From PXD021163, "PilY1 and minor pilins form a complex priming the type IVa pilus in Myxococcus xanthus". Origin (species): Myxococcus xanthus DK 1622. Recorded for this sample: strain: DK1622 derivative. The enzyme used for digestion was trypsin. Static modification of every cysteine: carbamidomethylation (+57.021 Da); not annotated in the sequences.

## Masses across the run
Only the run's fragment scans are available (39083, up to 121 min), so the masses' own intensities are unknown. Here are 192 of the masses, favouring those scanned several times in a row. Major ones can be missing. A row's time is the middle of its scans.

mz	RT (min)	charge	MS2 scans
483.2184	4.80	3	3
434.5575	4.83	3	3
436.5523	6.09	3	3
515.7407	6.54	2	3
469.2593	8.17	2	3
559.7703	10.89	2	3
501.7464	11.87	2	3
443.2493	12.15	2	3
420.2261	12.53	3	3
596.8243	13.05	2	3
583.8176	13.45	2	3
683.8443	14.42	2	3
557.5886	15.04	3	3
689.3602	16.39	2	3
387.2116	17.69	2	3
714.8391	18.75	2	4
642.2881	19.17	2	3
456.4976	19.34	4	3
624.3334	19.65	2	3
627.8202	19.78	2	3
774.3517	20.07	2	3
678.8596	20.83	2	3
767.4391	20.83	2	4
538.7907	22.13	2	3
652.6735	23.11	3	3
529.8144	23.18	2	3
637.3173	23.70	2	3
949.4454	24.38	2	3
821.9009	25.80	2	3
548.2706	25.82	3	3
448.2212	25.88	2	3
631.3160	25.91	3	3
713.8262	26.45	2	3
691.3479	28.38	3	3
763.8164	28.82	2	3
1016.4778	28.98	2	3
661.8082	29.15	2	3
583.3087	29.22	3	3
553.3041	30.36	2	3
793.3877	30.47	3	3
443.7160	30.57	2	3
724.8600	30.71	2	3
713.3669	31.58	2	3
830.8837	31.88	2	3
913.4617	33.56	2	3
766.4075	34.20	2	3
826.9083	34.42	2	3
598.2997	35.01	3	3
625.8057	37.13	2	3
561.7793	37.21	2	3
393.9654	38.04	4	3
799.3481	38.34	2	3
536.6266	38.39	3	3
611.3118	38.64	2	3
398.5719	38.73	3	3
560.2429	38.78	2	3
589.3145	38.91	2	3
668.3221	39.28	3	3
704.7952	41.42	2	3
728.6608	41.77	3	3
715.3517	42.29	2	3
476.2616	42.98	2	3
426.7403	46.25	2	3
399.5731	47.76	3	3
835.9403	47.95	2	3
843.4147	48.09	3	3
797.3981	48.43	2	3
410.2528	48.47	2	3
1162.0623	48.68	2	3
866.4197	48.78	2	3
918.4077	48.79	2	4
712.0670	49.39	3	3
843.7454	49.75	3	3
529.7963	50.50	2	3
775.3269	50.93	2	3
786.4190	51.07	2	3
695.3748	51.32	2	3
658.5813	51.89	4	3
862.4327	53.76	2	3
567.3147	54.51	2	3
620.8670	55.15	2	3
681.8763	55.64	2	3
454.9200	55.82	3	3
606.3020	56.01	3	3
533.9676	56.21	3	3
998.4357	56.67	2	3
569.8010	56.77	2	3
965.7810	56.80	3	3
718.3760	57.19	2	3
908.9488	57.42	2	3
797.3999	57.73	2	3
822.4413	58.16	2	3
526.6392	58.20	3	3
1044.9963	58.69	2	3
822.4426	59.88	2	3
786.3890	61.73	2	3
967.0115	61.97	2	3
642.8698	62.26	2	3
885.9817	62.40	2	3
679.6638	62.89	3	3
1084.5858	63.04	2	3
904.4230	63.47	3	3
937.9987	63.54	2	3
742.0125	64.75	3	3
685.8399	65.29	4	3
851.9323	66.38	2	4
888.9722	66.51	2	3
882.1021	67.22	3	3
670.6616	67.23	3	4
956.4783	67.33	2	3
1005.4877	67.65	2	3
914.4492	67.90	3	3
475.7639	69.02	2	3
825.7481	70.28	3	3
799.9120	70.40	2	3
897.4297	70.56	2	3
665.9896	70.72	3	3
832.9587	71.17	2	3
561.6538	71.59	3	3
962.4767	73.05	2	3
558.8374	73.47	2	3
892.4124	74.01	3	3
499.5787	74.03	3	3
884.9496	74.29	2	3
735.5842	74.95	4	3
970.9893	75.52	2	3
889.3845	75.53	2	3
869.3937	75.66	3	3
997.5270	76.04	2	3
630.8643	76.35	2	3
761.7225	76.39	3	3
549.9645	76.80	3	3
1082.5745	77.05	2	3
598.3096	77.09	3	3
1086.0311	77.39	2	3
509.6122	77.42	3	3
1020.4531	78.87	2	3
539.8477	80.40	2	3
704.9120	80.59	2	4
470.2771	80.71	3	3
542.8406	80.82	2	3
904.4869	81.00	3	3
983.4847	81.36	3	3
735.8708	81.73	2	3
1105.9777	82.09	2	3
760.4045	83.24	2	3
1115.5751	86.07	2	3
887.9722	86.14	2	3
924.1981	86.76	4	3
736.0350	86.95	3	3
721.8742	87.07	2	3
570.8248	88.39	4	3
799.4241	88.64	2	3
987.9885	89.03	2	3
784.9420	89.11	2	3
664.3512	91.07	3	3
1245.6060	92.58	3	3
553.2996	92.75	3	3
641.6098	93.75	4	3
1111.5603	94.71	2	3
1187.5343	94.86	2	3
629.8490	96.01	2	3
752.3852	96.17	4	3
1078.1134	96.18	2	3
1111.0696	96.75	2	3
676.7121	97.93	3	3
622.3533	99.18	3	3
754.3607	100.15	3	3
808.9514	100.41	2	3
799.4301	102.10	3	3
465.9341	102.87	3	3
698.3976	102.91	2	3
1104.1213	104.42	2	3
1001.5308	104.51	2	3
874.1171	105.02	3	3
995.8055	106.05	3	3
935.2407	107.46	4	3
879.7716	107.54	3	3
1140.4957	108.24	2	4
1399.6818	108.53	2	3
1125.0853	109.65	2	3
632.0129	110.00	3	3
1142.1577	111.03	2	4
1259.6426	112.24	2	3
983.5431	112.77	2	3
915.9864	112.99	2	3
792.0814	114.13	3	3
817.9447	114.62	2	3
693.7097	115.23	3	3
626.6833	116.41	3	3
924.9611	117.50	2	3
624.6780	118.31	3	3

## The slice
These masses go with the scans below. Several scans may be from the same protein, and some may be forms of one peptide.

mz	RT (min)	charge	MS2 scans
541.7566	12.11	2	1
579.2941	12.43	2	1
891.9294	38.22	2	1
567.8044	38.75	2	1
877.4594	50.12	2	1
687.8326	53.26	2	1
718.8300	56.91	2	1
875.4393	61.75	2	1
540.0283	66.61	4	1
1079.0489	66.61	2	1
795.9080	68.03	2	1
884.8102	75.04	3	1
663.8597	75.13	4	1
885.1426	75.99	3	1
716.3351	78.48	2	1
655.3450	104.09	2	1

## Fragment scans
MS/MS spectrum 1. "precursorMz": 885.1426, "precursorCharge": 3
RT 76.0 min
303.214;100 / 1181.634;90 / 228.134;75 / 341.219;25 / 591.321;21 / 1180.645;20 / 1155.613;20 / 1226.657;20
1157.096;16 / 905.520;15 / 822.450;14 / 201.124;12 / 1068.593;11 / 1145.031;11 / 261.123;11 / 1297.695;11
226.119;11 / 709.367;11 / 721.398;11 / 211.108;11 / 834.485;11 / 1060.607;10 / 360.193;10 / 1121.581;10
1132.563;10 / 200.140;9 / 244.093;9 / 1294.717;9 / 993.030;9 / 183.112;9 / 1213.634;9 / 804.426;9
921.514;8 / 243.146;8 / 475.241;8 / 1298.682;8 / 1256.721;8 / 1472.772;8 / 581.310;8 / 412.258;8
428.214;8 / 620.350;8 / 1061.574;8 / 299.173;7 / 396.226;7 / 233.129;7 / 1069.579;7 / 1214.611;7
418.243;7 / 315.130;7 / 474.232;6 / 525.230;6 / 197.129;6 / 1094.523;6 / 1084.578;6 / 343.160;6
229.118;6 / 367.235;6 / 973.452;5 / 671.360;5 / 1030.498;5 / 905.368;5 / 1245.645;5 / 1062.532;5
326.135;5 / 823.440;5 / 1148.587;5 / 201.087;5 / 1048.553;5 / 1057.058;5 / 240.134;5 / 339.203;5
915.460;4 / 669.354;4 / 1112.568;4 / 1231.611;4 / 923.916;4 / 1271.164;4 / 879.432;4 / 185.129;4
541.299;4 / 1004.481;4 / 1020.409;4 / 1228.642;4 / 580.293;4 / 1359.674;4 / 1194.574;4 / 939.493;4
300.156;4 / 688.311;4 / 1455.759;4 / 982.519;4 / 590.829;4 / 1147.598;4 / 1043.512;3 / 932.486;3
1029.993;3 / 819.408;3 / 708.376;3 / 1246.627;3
Possible sequences:
1. INLAEQGYDLNKIPYVIQYN[+0.9840]KR 99%
Protein: Mutual gliding-motility protein MglA (mglA, Q1DB04)
Annotation: 303.214 y2, 418.243 y3, 581.310 y4, 709.367 y5, 822.450 y6, 921.514 y7, 1084.578 y8, 1181.634 y9, 591.321 y9++, 1294.717 y10, 993.030 y16++, 1057.058 y17++, 1121.581 y18++, 1157.096 y19++, 1213.634 y20++, 228.134 b2, 341.219 b3, 412.258 b4, 541.299 b5, 669.354 b6, 1004.481 b9, 1231.611 b11, 1359.674 b12, 1472.772 b13, 1048.553 y17-NH3++, 1112.568 y18-H2O++, 1148.587 y19-NH3++, 211.108 b2-NH3, 708.376 b7-H2O, 1455.759 b13-NH3, 200.140 a2, 185.129 internal LA, 201.087 internal AE, 201.124 internal DL-CO, 229.118 internal DL, 233.129 internal PY-CO, 243.146 internal NK, 261.123 internal PY, 299.173 internal NLA, 315.130 internal EQG, 343.160 internal DLN, 360.193 internal PYV, 428.214 internal NLAE

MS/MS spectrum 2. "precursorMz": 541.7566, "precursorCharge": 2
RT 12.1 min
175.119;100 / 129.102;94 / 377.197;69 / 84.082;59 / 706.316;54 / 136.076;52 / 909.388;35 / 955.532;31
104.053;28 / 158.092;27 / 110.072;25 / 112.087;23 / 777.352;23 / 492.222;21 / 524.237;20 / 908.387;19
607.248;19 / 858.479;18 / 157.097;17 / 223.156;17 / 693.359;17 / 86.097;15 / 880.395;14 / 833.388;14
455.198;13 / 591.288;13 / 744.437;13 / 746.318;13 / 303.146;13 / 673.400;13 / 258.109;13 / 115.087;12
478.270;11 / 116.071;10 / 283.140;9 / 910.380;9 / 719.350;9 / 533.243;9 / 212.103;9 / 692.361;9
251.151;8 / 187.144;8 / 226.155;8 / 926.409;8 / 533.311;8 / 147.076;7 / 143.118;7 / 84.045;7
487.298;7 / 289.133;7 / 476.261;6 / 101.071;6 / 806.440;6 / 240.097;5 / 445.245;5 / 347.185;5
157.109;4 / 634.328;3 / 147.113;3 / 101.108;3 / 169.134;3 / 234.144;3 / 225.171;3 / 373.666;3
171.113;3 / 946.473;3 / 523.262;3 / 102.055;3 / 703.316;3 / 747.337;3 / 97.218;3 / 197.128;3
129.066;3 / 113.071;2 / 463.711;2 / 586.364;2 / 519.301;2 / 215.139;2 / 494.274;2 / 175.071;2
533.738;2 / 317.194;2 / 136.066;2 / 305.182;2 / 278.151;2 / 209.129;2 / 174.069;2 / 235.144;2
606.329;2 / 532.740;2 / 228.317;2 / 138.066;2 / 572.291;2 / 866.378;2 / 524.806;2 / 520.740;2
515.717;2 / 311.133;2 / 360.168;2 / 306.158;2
Possible sequences:
1. GVYRDDAMR 99%
Protein: Peptidase, M13 (Neprilysin) family (MXAN_3160, Q1D7L0)
Annotation: 175.119 y1, 306.158 y2, 377.197 y3, 492.222 y4, 607.248 y5, 926.409 y7, 463.711 y7++, 157.097 b2, 476.261 b4, 591.288 b5, 706.316 b6, 777.352 b7, 908.387 b8, 157.109 y1-H2O, 158.092 y1-NH3, 289.133 y2-NH3, 360.168 y3-NH3, 746.318 y6-NH3, 373.666 y6-NH3++, 909.388 y7-NH3, 455.198 y7-NH3++, 129.102 a2, 880.395 a8, 533.243 prec-NH3++, 104.053 imm. M, 112.087 imm. R-NH3, 136.076 imm. Y
Another precursor seems to contribute: KPNASVAVAAR, 2+, precursor 542.32. Ions: 226.155 b2, 317.194 y3, 487.298 y5, 586.364 y6, 673.400 y7, 744.437 y8, 858.479 y9, 955.532 y10

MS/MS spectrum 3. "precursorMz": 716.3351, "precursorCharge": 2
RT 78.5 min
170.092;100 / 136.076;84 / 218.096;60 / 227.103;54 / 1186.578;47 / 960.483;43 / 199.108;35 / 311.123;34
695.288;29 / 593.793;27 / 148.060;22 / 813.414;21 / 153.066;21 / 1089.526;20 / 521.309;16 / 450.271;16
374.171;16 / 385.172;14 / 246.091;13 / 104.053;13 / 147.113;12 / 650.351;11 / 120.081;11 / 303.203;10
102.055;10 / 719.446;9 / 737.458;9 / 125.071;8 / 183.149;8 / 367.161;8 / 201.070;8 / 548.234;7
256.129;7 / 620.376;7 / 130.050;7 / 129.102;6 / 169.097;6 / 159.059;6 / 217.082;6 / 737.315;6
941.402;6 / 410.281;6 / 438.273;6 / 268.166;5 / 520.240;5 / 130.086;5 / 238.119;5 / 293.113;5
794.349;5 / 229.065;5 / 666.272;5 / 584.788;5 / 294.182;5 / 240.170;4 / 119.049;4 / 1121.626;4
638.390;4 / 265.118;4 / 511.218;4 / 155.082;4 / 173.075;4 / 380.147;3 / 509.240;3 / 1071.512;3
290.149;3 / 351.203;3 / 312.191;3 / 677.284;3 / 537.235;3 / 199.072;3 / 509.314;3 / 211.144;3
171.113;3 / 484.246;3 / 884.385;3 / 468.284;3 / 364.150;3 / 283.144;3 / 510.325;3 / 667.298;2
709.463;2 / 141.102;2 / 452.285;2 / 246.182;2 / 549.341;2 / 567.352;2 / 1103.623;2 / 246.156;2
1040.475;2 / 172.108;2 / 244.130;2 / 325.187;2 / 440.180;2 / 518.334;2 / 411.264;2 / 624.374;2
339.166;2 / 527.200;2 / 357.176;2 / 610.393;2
Possible sequences:
1. NMPEFYEAFGVK 99%
Protein: Peptidase, M13 (Neprilysin) family (MXAN_3160, Q1D7L0)
Annotation: 147.113 y1, 246.182 y2, 303.203 y3, 450.271 y4, 521.309 y5, 650.351 y6, 813.414 y7, 960.483 y8, 1089.526 y9, 1186.578 y10, 593.793 y10++, 246.091 b2, 129.102 y1-H2O, 130.086 y1-NH3, 1071.512 y9-H2O, 584.788 y10-H2O++, 229.065 b2-NH3, 218.096 a2, 199.108 internal PE-CO, 227.103 internal PE, 265.118 internal YE-CO, 293.113 internal YE, 364.150 internal YEA, 374.171 internal PEF, 440.180 internal EFY, 511.218 internal FYEA, 537.235 internal PEFY, 737.315 internal PEFYEA, 102.055 imm. E, 104.053 imm. M, 120.081 imm. F, 136.076 imm. Y
Another precursor seems to contribute: GLGPITVVPASEYE, 2+, precursor 716.37. Ions: 148.060 y1, 171.113 b2, 311.123 y2, 325.187 b4, 438.273 b5, 527.200 y4, 638.390 b7, 695.288 y6, 737.458 b8, 1121.626 b12

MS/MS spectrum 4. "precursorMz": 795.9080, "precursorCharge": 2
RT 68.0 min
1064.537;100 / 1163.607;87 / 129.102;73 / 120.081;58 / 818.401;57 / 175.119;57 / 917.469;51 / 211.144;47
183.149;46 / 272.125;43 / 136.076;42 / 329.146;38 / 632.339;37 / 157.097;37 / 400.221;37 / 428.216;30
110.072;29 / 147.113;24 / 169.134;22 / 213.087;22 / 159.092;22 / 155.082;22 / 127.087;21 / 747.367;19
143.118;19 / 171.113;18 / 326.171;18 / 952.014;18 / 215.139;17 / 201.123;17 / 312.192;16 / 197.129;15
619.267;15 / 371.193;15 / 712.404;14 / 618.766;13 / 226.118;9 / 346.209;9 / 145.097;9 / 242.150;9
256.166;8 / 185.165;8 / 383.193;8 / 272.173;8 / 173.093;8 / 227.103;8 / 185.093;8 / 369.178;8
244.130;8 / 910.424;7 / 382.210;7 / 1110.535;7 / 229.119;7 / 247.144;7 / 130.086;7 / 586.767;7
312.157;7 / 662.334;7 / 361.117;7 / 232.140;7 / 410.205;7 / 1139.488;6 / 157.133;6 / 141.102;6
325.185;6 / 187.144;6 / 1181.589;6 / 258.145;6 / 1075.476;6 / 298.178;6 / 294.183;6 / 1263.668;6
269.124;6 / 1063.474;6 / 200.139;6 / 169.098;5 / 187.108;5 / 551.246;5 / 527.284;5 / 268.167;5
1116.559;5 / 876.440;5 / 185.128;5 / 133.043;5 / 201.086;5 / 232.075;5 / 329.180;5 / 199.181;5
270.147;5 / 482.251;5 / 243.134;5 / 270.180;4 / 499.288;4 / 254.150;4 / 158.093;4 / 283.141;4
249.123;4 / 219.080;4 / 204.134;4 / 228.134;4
Possible sequences:
1. GVDGVVFVADSQIER 99%
Protein: Mutual gliding-motility protein MglA (mglA, Q1DB04)
Annotation: 175.119 y1, 632.339 y5, 747.367 y6, 818.401 y7, 917.469 y8, 1064.537 y9, 1163.607 y10, 157.097 b2, 272.125 b3, 329.146 b4, 428.216 b5, 527.284 b6, 158.093 y1-NH3, 400.221 y3-NH3, 410.205 b5-H2O, 129.102 a2, 244.130 a3, 499.288 a6, 143.118 internal VA-CO, 171.113 internal VA, 215.139 internal IE-CO, 242.150 internal QI, 243.134 internal IE, 247.144 internal VF, 256.166 internal GVV, 329.180 internal SQI, 371.193 internal QIE, 120.081 imm. F

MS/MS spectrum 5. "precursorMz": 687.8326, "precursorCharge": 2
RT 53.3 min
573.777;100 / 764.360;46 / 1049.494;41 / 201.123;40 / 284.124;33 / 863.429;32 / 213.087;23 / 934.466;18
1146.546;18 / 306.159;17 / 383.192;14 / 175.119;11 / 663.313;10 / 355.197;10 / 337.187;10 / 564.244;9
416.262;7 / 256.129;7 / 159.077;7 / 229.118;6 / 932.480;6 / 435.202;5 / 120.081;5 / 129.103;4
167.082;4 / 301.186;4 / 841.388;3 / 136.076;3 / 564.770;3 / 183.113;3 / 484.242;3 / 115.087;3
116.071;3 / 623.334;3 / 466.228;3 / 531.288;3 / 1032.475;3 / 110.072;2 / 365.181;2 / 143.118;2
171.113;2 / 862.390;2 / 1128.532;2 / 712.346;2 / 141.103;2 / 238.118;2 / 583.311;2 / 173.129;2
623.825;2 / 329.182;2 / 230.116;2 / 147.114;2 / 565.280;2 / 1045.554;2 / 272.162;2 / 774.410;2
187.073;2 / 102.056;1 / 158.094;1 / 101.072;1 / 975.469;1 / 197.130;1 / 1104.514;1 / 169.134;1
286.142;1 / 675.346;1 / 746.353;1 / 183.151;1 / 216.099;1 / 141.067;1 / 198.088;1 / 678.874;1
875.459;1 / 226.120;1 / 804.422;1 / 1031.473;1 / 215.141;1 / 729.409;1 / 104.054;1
Possible sequences:
1. DLPN[+0.9840]AVTVEEMR 99%
Protein: Mutual gliding-motility protein MglA (mglA, Q1DB04)
Annotation: 175.119 y1, 306.159 y2, 435.202 y3, 564.244 y4, 663.313 y5, 764.360 y6, 863.429 y7, 934.466 y8, 1049.494 y9, 1146.546 y10, 573.777 y10++, 229.118 b2, 712.346 b7, 158.094 y1-NH3, 746.353 y6-H2O, 1031.473 y9-H2O, 1032.475 y9-NH3, 1128.532 y10-H2O, 564.770 y10-H2O++, 201.123 a2, 143.118 internal AV-CO, 159.077 internal N[+0.9840]A-CO, 171.113 internal AV, 187.073 internal N[+0.9840]A, 213.087 internal PN[+0.9840], 272.162 internal AVT, 284.124 internal PN[+0.9840]A, 286.142 internal N[+0.9840]AV, 383.192 internal PN[+0.9840]AV, 484.242 internal PN[+0.9840]AVT, 583.311 internal PN[+0.9840]AVTV, 102.056 imm. E, 104.054 imm. M

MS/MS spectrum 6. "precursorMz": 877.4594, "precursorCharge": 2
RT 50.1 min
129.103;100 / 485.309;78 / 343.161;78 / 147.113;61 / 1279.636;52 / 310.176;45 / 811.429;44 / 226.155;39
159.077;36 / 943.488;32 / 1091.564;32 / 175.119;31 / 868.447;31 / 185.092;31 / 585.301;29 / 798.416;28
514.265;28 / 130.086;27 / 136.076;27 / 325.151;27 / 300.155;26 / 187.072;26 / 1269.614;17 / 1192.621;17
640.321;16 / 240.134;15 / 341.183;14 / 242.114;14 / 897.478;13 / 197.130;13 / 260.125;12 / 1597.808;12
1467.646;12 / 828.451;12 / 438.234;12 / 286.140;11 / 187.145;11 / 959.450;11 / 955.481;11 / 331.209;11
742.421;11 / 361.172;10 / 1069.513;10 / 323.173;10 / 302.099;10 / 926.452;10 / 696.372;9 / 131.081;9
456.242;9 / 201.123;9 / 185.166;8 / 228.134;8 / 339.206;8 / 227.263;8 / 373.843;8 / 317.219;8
Possible sequences: no peptide assigned
Part of the spectrum fits: SATTLSTGHVNVAGFYK, 2+, precursor 876.95. Ions: 147.113 y1, 159.077 b2, 260.125 b3, 310.176 y2, 361.172 b4, 514.265 y4, 585.301 y5, 798.416 y7, 897.478 y8, 955.481 b10, 1091.564 y10, 1279.636 y12

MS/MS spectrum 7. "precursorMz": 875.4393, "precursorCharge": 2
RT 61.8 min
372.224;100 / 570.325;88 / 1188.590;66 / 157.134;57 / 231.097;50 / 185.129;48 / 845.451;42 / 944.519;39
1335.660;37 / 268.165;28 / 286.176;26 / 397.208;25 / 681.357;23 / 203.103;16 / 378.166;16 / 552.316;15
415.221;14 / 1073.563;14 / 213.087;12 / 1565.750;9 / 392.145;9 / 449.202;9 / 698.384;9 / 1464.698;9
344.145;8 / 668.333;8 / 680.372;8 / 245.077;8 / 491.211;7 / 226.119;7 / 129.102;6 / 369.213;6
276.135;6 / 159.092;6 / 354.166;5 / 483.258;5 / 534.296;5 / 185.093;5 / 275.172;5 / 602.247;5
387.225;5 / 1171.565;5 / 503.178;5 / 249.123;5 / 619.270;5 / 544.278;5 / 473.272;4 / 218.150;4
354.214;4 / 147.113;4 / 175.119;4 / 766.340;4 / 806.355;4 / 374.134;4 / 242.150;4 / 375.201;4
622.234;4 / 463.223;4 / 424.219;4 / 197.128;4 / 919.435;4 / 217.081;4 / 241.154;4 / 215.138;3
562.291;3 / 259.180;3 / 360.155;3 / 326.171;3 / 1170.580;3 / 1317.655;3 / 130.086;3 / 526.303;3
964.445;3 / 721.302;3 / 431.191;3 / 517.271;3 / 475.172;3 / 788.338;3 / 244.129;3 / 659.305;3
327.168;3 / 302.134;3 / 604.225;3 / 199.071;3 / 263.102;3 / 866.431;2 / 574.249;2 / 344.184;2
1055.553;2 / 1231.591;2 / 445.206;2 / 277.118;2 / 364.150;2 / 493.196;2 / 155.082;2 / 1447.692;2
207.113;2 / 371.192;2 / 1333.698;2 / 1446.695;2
Possible sequences: unassigned

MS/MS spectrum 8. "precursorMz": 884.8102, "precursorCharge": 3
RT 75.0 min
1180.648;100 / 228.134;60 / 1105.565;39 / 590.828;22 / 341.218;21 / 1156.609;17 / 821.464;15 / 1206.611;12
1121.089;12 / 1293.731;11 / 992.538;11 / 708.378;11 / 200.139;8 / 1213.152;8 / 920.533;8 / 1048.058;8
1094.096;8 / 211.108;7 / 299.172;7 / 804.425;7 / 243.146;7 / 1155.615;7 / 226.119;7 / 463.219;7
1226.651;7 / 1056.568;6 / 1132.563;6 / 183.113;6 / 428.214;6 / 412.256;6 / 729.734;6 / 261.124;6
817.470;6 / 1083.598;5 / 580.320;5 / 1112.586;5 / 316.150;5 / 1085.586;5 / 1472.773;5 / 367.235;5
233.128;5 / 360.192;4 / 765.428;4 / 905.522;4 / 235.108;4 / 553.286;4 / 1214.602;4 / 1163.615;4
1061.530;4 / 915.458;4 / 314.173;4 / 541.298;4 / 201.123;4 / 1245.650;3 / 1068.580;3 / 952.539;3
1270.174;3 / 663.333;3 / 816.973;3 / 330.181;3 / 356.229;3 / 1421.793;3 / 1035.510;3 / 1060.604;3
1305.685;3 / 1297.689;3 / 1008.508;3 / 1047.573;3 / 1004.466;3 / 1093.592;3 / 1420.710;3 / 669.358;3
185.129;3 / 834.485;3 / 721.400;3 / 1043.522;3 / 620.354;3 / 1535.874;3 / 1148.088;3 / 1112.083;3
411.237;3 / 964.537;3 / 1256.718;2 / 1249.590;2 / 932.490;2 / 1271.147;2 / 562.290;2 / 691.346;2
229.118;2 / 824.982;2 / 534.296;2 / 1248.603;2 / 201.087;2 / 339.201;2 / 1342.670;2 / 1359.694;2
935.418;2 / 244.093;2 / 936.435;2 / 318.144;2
Compared with scan 1, the neutral mass is about 1.00 Da lighter. The peaks in common include that scan's b2, b3, b4, b5, b6, b9, b12 and b13. Moved by the same mass: that scan's y4 to 580.320, y5 to 708.378, y6 to 821.464, y7 to 920.533, y8 to 1083.598.
Possible sequences:
1. INLAEQGYDLNKIPYVIQYNKR 99%
Protein: Mutual gliding-motility protein MglA (mglA, Q1DB04)
Annotation: 580.320 y4, 708.378 y5, 821.464 y6, 411.237 y6++, 920.533 y7, 1083.598 y8, 1180.648 y9, 590.828 y9++, 1293.731 y10, 1535.874 y12, 824.982 y13++, 992.538 y16++, 1056.568 y17++, 1121.089 y18++, 1156.609 y19++, 1213.152 y20++, 1270.174 y21++, 228.134 b2, 341.218 b3, 412.256 b4, 541.298 b5, 669.358 b6, 1004.466 b9, 1359.694 b12, 1472.773 b13, 1163.615 y9-NH3, 1048.058 y17-NH3++, 1112.083 y18-H2O++, 1148.088 y19-NH3++, 211.108 b2-NH3, 1342.670 b12-NH3, 200.139 a2, 185.129 internal LA, 201.087 internal AE, 233.128 internal PY-CO, 243.146 internal NK, 261.124 internal PY, 299.172 internal NLA, 314.173 internal LAE, 356.229 internal LNK, 360.192 internal PYV, 428.214 internal NLAE, 1112.586 y18-H2O++ isotope
Another precursor seems to contribute: EVDQAASYALTGAVFAR, 2+, precursor 884.95. Ions: 229.118 b2, 620.354 y6, 721.400 y7, 834.485 y8, 905.522 y9, 935.418 b9, 1068.580 y10, 1155.615 y11, 1226.651 y12, 1297.689 y13

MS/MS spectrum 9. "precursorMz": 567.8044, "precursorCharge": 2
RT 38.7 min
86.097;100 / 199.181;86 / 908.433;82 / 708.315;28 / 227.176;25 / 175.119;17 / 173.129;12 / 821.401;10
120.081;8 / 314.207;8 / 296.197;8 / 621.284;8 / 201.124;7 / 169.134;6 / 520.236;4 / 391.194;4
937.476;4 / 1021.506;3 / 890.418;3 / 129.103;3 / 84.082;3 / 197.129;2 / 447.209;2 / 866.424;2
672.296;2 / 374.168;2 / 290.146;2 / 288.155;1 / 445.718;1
Possible sequences:
1. LISLSTETDR 99%
Protein: Mutual gliding-motility protein MglA (mglA, Q1DB04)
Annotation: 175.119 y1, 290.146 y2, 391.194 y3, 520.236 y4, 621.284 y5, 708.315 y6, 821.401 y7, 908.433 y8, 1021.506 y9, 227.176 b2, 314.207 b3, 374.168 y3-NH3, 890.418 y8-H2O, 445.718 y8-H2O++, 296.197 b3-H2O, 199.181 a2, 173.129 internal IS-CO, 201.124 internal IS, 288.155 internal SLS, 86.097 imm. L/I

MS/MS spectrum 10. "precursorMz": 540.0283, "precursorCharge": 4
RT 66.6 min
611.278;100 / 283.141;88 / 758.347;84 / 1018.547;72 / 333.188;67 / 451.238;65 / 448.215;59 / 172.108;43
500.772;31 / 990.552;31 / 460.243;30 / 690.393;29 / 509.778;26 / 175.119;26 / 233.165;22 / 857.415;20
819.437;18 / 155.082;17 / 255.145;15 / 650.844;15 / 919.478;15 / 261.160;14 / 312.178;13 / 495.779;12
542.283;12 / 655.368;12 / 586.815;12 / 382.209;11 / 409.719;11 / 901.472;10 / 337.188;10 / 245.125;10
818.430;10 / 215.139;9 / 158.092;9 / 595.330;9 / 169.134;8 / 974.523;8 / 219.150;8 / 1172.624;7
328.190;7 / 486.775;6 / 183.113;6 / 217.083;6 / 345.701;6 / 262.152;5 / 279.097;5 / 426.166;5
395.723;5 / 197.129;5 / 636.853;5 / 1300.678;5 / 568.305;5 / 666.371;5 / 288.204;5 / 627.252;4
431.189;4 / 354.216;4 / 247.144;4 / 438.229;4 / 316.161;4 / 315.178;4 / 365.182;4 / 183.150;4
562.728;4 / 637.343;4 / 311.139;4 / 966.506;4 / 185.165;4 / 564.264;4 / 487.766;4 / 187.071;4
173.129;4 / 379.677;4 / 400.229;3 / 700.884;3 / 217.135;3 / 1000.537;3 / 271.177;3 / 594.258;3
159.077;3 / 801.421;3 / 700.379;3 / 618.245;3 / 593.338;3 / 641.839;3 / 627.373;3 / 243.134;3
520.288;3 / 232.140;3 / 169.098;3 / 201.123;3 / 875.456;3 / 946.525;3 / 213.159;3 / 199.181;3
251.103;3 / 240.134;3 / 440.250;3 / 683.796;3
Possible sequences:
1. TRFHLYTVPGQVFYDASR 99%
Protein: Mutual gliding-motility protein MglA (mglA, Q1DB04)
Annotation: 175.119 y1, 262.152 y2, 333.188 y3, 448.215 y4, 611.278 y5, 758.347 y6, 379.677 y6++, 857.415 y7, 542.283 b4, 655.368 b5, 328.190 b5++, 818.430 b6, 409.719 b6++, 919.478 b7, 460.243 b7++, 1018.547 b8, 509.778 b8++, 1172.624 b10, 586.815 b10++, 1300.678 b11, 650.844 b11++, 700.379 b12++, 158.092 y1-NH3, 245.125 y2-NH3, 315.178 y3-H2O, 316.161 y3-NH3, 431.189 y4-NH3, 594.258 y5-NH3, 901.472 b7-H2O, 451.238 b7-H2O++, 1000.537 b8-H2O, 500.772 b8-H2O++, 641.839 b11-H2O++, 627.373 a5, 990.552 a8, 155.082 internal PG, 159.077 internal AS, 169.134 internal VP-CO, 173.129 internal TV-CO, 183.113 internal TV-H2O, 187.071 internal DA, 197.129 internal VP, 201.123 internal TV, 219.150 internal VF-CO, 247.144 internal VF, 251.103 internal YD-CO, 279.097 internal YD, 283.141 internal PGQ, 311.139 internal FY, 382.209 internal VPGQ, 426.166 internal FYD, 700.884 b12++ isotope

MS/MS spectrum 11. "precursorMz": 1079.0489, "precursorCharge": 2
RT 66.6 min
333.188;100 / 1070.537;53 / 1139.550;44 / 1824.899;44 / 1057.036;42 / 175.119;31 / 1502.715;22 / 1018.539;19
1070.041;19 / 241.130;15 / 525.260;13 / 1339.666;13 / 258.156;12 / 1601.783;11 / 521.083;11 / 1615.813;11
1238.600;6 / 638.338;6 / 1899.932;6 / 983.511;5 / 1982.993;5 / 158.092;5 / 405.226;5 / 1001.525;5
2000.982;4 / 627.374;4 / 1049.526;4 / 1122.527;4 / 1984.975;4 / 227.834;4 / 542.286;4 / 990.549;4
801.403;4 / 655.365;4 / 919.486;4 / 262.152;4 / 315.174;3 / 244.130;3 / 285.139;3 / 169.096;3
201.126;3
The same neutral mass as scan 10, at another charge and at about the same time. Recurring here: that scan's b4, b5, b7, b8, y1, y2 and y3.
Possible sequences:
1. TRFHLYTVPGQVFYDASR 99%
Protein: Mutual gliding-motility protein MglA (mglA, Q1DB04)
Annotation: 175.119 y1, 262.152 y2, 333.188 y3, 1139.550 y10, 1238.600 y11, 1339.666 y12, 1502.715 y13, 1615.813 y14, 1899.932 y16, 258.156 b2, 405.226 b3, 542.286 b4, 655.365 b5, 919.486 b7, 1018.539 b8, 1824.899 b15, 1982.993 b17, 158.092 y1-NH3, 315.174 y3-H2O, 1122.527 y10-NH3, 241.130 b2-NH3, 525.260 b4-NH3, 638.338 b5-NH3, 801.403 b6-NH3, 1001.525 b8-NH3, 627.374 a5, 990.549 a8, 1070.041 prec-H2O++, 1070.537 prec-NH3++, 201.126 internal TV

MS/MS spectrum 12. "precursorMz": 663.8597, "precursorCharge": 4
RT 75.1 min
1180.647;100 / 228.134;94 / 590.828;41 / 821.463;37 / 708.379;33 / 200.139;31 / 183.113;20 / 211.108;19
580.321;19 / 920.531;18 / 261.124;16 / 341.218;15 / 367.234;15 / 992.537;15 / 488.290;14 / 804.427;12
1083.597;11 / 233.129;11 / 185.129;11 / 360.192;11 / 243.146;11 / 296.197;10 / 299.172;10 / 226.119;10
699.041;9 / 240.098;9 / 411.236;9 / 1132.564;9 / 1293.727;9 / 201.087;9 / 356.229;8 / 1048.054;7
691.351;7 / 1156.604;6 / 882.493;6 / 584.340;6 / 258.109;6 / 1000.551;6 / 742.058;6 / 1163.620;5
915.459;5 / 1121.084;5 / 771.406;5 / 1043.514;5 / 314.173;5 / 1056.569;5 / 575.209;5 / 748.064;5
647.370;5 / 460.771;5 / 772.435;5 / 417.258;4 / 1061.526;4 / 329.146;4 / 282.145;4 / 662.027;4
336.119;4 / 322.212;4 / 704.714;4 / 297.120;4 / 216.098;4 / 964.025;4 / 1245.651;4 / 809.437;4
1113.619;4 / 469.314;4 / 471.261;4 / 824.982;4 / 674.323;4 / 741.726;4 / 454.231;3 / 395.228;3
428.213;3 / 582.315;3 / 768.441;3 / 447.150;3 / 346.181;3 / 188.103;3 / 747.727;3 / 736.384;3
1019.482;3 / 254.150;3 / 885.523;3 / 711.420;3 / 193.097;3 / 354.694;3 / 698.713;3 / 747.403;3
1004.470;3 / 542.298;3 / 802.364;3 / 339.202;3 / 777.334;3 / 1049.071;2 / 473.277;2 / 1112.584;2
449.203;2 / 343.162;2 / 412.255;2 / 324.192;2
The same neutral mass as scan 8, at another charge and at about the same time. The peaks in common include scan 8's y9, y9++, y10, y13++, y16++, y17++, y18++ and y19++.
Possible sequences:
1. INLAEQGYDLNKIPYVIQYNKR 99%
Protein: Mutual gliding-motility protein MglA (mglA, Q1DB04)
Annotation: 417.258 y3, 580.321 y4, 708.379 y5, 354.694 y5++, 821.463 y6, 411.236 y6++, 920.531 y7, 460.771 y7++, 1083.597 y8, 542.298 y8++, 1180.647 y9, 590.828 y9++, 1293.727 y10, 647.370 y10++, 711.420 y11++, 768.441 y12++, 824.982 y13++, 882.493 y14++, 964.025 y15++, 992.537 y16++, 662.027 y16+++, 1056.569 y17++, 704.714 y17+++, 1121.084 y18++, 747.727 y18+++, 1156.604 y19++, 771.406 y19+++, 228.134 b2, 341.218 b3, 412.255 b4, 1004.470 b9, 691.351 y5-NH3, 346.181 y5-NH3++, 1163.620 y9-NH3, 582.315 y9-NH3++, 1048.054 y17-NH3++, 1112.584 y18-NH3++, 211.108 b2-NH3, 324.192 b3-NH3, 395.228 b4-NH3, 200.139 a2, 185.129 internal LA, 201.087 internal AE, 233.129 internal PY-CO, 240.098 internal EQ-H2O, 243.146 internal NK, 258.109 internal EQ, 261.124 internal PY, 299.172 internal NLA, 314.173 internal LAE, 329.146 internal AEQ, 336.119 internal GYD, 343.162 internal DLN, 356.229 internal LNK, 360.192 internal PYV, 428.213 internal NLAE, 449.203 internal GYDL, 469.314 internal LNKI, 473.277 internal IPYV, 748.064 y18+++ isotope

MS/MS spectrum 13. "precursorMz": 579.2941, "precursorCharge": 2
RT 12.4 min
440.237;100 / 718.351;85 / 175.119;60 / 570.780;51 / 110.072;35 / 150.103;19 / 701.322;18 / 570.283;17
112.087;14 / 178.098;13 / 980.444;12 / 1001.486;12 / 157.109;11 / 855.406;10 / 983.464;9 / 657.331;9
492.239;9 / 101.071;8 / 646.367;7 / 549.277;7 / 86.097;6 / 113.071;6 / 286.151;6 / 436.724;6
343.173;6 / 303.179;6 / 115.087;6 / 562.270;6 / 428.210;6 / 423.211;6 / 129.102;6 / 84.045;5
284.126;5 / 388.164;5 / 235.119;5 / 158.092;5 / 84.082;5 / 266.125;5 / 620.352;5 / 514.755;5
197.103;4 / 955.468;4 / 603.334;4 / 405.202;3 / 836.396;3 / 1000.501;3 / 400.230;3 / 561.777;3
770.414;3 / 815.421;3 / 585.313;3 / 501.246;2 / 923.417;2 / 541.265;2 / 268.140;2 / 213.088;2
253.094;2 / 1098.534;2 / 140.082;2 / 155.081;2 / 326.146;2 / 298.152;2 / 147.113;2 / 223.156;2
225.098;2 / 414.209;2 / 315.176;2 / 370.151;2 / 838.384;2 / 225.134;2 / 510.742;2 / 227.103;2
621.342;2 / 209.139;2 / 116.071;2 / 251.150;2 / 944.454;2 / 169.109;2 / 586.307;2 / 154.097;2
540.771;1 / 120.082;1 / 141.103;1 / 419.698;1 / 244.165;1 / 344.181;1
Possible sequences:
1. RGELFDHQR 99%
Protein: Peptidase, M13 (Neprilysin) family (MXAN_3160, Q1D7L0)
Annotation: 175.119 y1, 303.179 y2, 440.237 y3, 815.421 y6, 944.454 y7, 1001.486 y8, 501.246 y8++, 343.173 b3, 603.334 b5, 718.351 b6, 855.406 b7, 428.210 b7++, 983.464 b8, 492.239 b8++, 157.109 y1-H2O, 158.092 y1-NH3, 286.151 y2-NH3, 423.211 y3-NH3, 197.103 b2-NH3, 326.146 b3-NH3, 585.313 b5-H2O, 586.307 b5-NH3, 701.322 b6-NH3, 838.384 b7-NH3, 419.698 b7-NH3++, 315.176 a3, 570.283 prec-H2O++, 570.780 prec-NH3++, 225.098 internal DH-CO, 253.094 internal DH, 266.125 internal HQ, 84.045 imm. E-H2O, 86.097 imm. L/I, 101.071 imm. Q, 110.072 imm. H, 112.087 imm. R-NH3, 120.082 imm. F

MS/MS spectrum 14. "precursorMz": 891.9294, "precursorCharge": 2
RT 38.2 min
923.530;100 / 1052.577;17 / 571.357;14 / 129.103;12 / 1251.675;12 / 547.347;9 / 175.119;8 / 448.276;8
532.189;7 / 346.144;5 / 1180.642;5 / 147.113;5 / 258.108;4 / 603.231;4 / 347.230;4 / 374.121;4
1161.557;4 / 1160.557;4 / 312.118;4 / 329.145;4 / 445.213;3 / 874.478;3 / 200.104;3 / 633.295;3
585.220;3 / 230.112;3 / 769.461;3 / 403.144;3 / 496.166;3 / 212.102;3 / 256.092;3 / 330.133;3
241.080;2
Possible sequences:
1. ASDEEAQEPGPTPSLVR 99%
Protein: CAAX amino terminal protease family protein (MXAN_3287, Q1D787)
Annotation: 175.119 y1, 571.357 y5, 769.461 y7, 923.530 y9, 1052.577 y10, 1180.642 y11, 1251.675 y12, 403.144 b4, 532.189 b5, 603.231 b6, 256.092 b3-H2O, 585.220 b6-H2O, 200.104 internal AQ, 230.112 internal QE-CO, 258.108 internal QE, 312.118 internal EEA-H2O, 329.145 internal EAQ, 330.133 internal EEA, 374.121 internal DEE

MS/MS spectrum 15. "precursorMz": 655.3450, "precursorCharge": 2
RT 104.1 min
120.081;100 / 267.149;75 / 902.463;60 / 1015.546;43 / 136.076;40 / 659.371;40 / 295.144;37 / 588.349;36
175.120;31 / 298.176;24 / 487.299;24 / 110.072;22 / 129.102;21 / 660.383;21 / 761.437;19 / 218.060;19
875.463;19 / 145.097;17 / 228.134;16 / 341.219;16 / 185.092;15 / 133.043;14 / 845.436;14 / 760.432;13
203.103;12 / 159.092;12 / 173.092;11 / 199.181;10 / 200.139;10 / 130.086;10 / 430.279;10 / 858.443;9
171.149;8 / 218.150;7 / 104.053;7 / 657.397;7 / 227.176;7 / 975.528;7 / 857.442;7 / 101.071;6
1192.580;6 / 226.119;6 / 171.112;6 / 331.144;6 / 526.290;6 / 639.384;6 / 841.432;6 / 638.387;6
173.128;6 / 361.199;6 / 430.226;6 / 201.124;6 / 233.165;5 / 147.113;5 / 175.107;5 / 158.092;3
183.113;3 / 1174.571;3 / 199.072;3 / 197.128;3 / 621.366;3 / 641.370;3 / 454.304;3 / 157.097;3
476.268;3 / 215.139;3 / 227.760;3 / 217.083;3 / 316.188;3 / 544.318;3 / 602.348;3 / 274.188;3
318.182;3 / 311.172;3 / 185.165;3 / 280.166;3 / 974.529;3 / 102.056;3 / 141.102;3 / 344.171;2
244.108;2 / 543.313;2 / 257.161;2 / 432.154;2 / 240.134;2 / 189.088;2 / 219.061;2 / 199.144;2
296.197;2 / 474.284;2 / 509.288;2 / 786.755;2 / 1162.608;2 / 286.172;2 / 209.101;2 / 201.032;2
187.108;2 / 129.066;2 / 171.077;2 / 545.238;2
Possible sequences:
1. FFLGWGQIWR 99%
Protein: Peptidase, M13 (Neprilysin) family (MXAN_3160, Q1D7L0)
Annotation: 175.120 y1, 361.199 y2, 474.284 y3, 602.348 y4, 659.371 y5, 845.436 y6, 902.463 y7, 1015.546 y8, 1162.608 y9, 295.144 b2, 158.092 y1-NH3, 344.171 y2-NH3, 267.149 a2, 171.112 internal LG, 244.108 internal GW, 318.182 internal FLG, 101.071 imm. Q, 120.081 imm. F, 159.092 imm. W
Another precursor seems to contribute: TTLLNLIGCVDTATGGVVR, 3+, precursor 654.02. Ions: 203.103 b2, 274.188 y2, 316.188 b3, 430.279 y4, 487.299 y5, 543.313 b5, 588.349 y6, 760.432 y8, 875.463 y9, 974.529 y10

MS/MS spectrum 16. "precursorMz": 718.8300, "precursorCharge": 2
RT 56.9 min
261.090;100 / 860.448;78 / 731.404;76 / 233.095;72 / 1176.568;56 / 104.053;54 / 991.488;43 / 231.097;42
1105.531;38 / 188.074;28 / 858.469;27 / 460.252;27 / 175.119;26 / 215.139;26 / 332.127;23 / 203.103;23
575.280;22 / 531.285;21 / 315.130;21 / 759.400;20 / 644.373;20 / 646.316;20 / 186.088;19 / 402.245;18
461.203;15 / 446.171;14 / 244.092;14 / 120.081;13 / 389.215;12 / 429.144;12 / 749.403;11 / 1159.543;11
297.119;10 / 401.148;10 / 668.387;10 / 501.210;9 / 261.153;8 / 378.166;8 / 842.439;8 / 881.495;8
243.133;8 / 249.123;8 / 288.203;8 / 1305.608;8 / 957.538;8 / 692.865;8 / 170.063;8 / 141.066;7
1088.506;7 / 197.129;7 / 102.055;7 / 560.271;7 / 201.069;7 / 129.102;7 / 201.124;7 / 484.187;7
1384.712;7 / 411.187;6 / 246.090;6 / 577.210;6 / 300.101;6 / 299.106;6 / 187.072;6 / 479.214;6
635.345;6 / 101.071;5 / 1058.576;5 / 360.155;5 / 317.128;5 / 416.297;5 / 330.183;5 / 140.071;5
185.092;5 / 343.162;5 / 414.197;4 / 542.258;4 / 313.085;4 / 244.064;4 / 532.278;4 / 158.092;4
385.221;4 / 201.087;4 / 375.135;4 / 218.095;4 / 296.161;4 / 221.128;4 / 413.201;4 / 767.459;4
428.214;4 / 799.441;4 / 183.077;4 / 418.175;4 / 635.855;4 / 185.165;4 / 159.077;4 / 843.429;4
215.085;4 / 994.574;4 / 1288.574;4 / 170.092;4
Possible sequences:
1. MEANMESLENLR 99%
Protein: Mutual gliding-motility protein MglA (mglA, Q1DB04)
Annotation: 175.119 y1, 288.203 y2, 402.245 y3, 531.285 y4, 644.373 y5, 731.404 y6, 860.448 y7, 991.488 y8, 1105.531 y9, 1176.568 y10, 1305.608 y11, 261.090 b2, 332.127 b3, 446.171 b4, 577.210 b5, 158.092 y1-NH3, 385.221 y3-NH3, 842.439 y7-H2O, 1088.506 y9-NH3, 1159.543 y10-NH3, 1288.574 y11-NH3, 429.144 b4-NH3, 233.095 a2, 418.175 a4, 183.077 internal EA-H2O, 186.088 internal AN, 201.087 internal EA, 201.124 internal SL, 215.139 internal LE-CO, 218.095 internal NM-CO, 243.133 internal LE, 244.092 internal EN, 246.090 internal NM, 297.119 internal EAN-H2O, 315.130 internal EAN, 317.128 internal ANM, 375.135 internal NME, 102.055 imm. E, 104.053 imm. M

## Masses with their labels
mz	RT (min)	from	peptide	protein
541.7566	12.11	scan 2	GVYRDDAMR	Peptidase, M13 (Neprilysin) family (Q1D7L0)
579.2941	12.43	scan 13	RGELFDHQR	Peptidase, M13 (Neprilysin) family (Q1D7L0)
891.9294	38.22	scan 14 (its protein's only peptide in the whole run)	ASDEEAQEPGPTPSLVR	CAAX amino terminal protease family protein (Q1D787) (rests on one peptide)
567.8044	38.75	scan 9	LISLSTETDR	mglA
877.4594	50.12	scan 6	unassigned	-
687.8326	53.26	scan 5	DLPN[+0.9840]AVTVEEMR	mglA
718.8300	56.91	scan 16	MEANMESLENLR	mglA
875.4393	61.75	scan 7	unassigned	-
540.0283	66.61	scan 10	TRFHLYTVPGQVFYDASR	mglA
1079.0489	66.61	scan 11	TRFHLYTVPGQVFYDASR	mglA
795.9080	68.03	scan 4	GVDGVVFVADSQIER	mglA
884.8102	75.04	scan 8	INLAEQGYDLNKIPYVIQYNKR	mglA
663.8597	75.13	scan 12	INLAEQGYDLNKIPYVIQYNKR	mglA
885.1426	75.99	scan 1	INLAEQGYDLNKIPYVIQYN[+0.9840]KR	mglA
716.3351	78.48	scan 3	NMPEFYEAFGVK	Peptidase, M13 (Neprilysin) family (Q1D7L0)
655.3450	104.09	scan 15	FFLGWGQIWR	Peptidase, M13 (Neprilysin) family (Q1D7L0)

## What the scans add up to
- Scans 1, 4, 5, 8, 9, 10, 11, 12 and 16: 6 peptides of Mutual gliding-motility protein MglA (mglA, Q1DB04). These scans cover residues 44-53, 72-89 and 95-155 of its 195 residues.
- Scans 2, 3, 13 and 15: 4 peptides of Peptidase, M13 (Neprilysin) family (MXAN_3160, Q1D7L0). These scans cover residues 469-477, 637-655 and 676-687 of its 703 residues.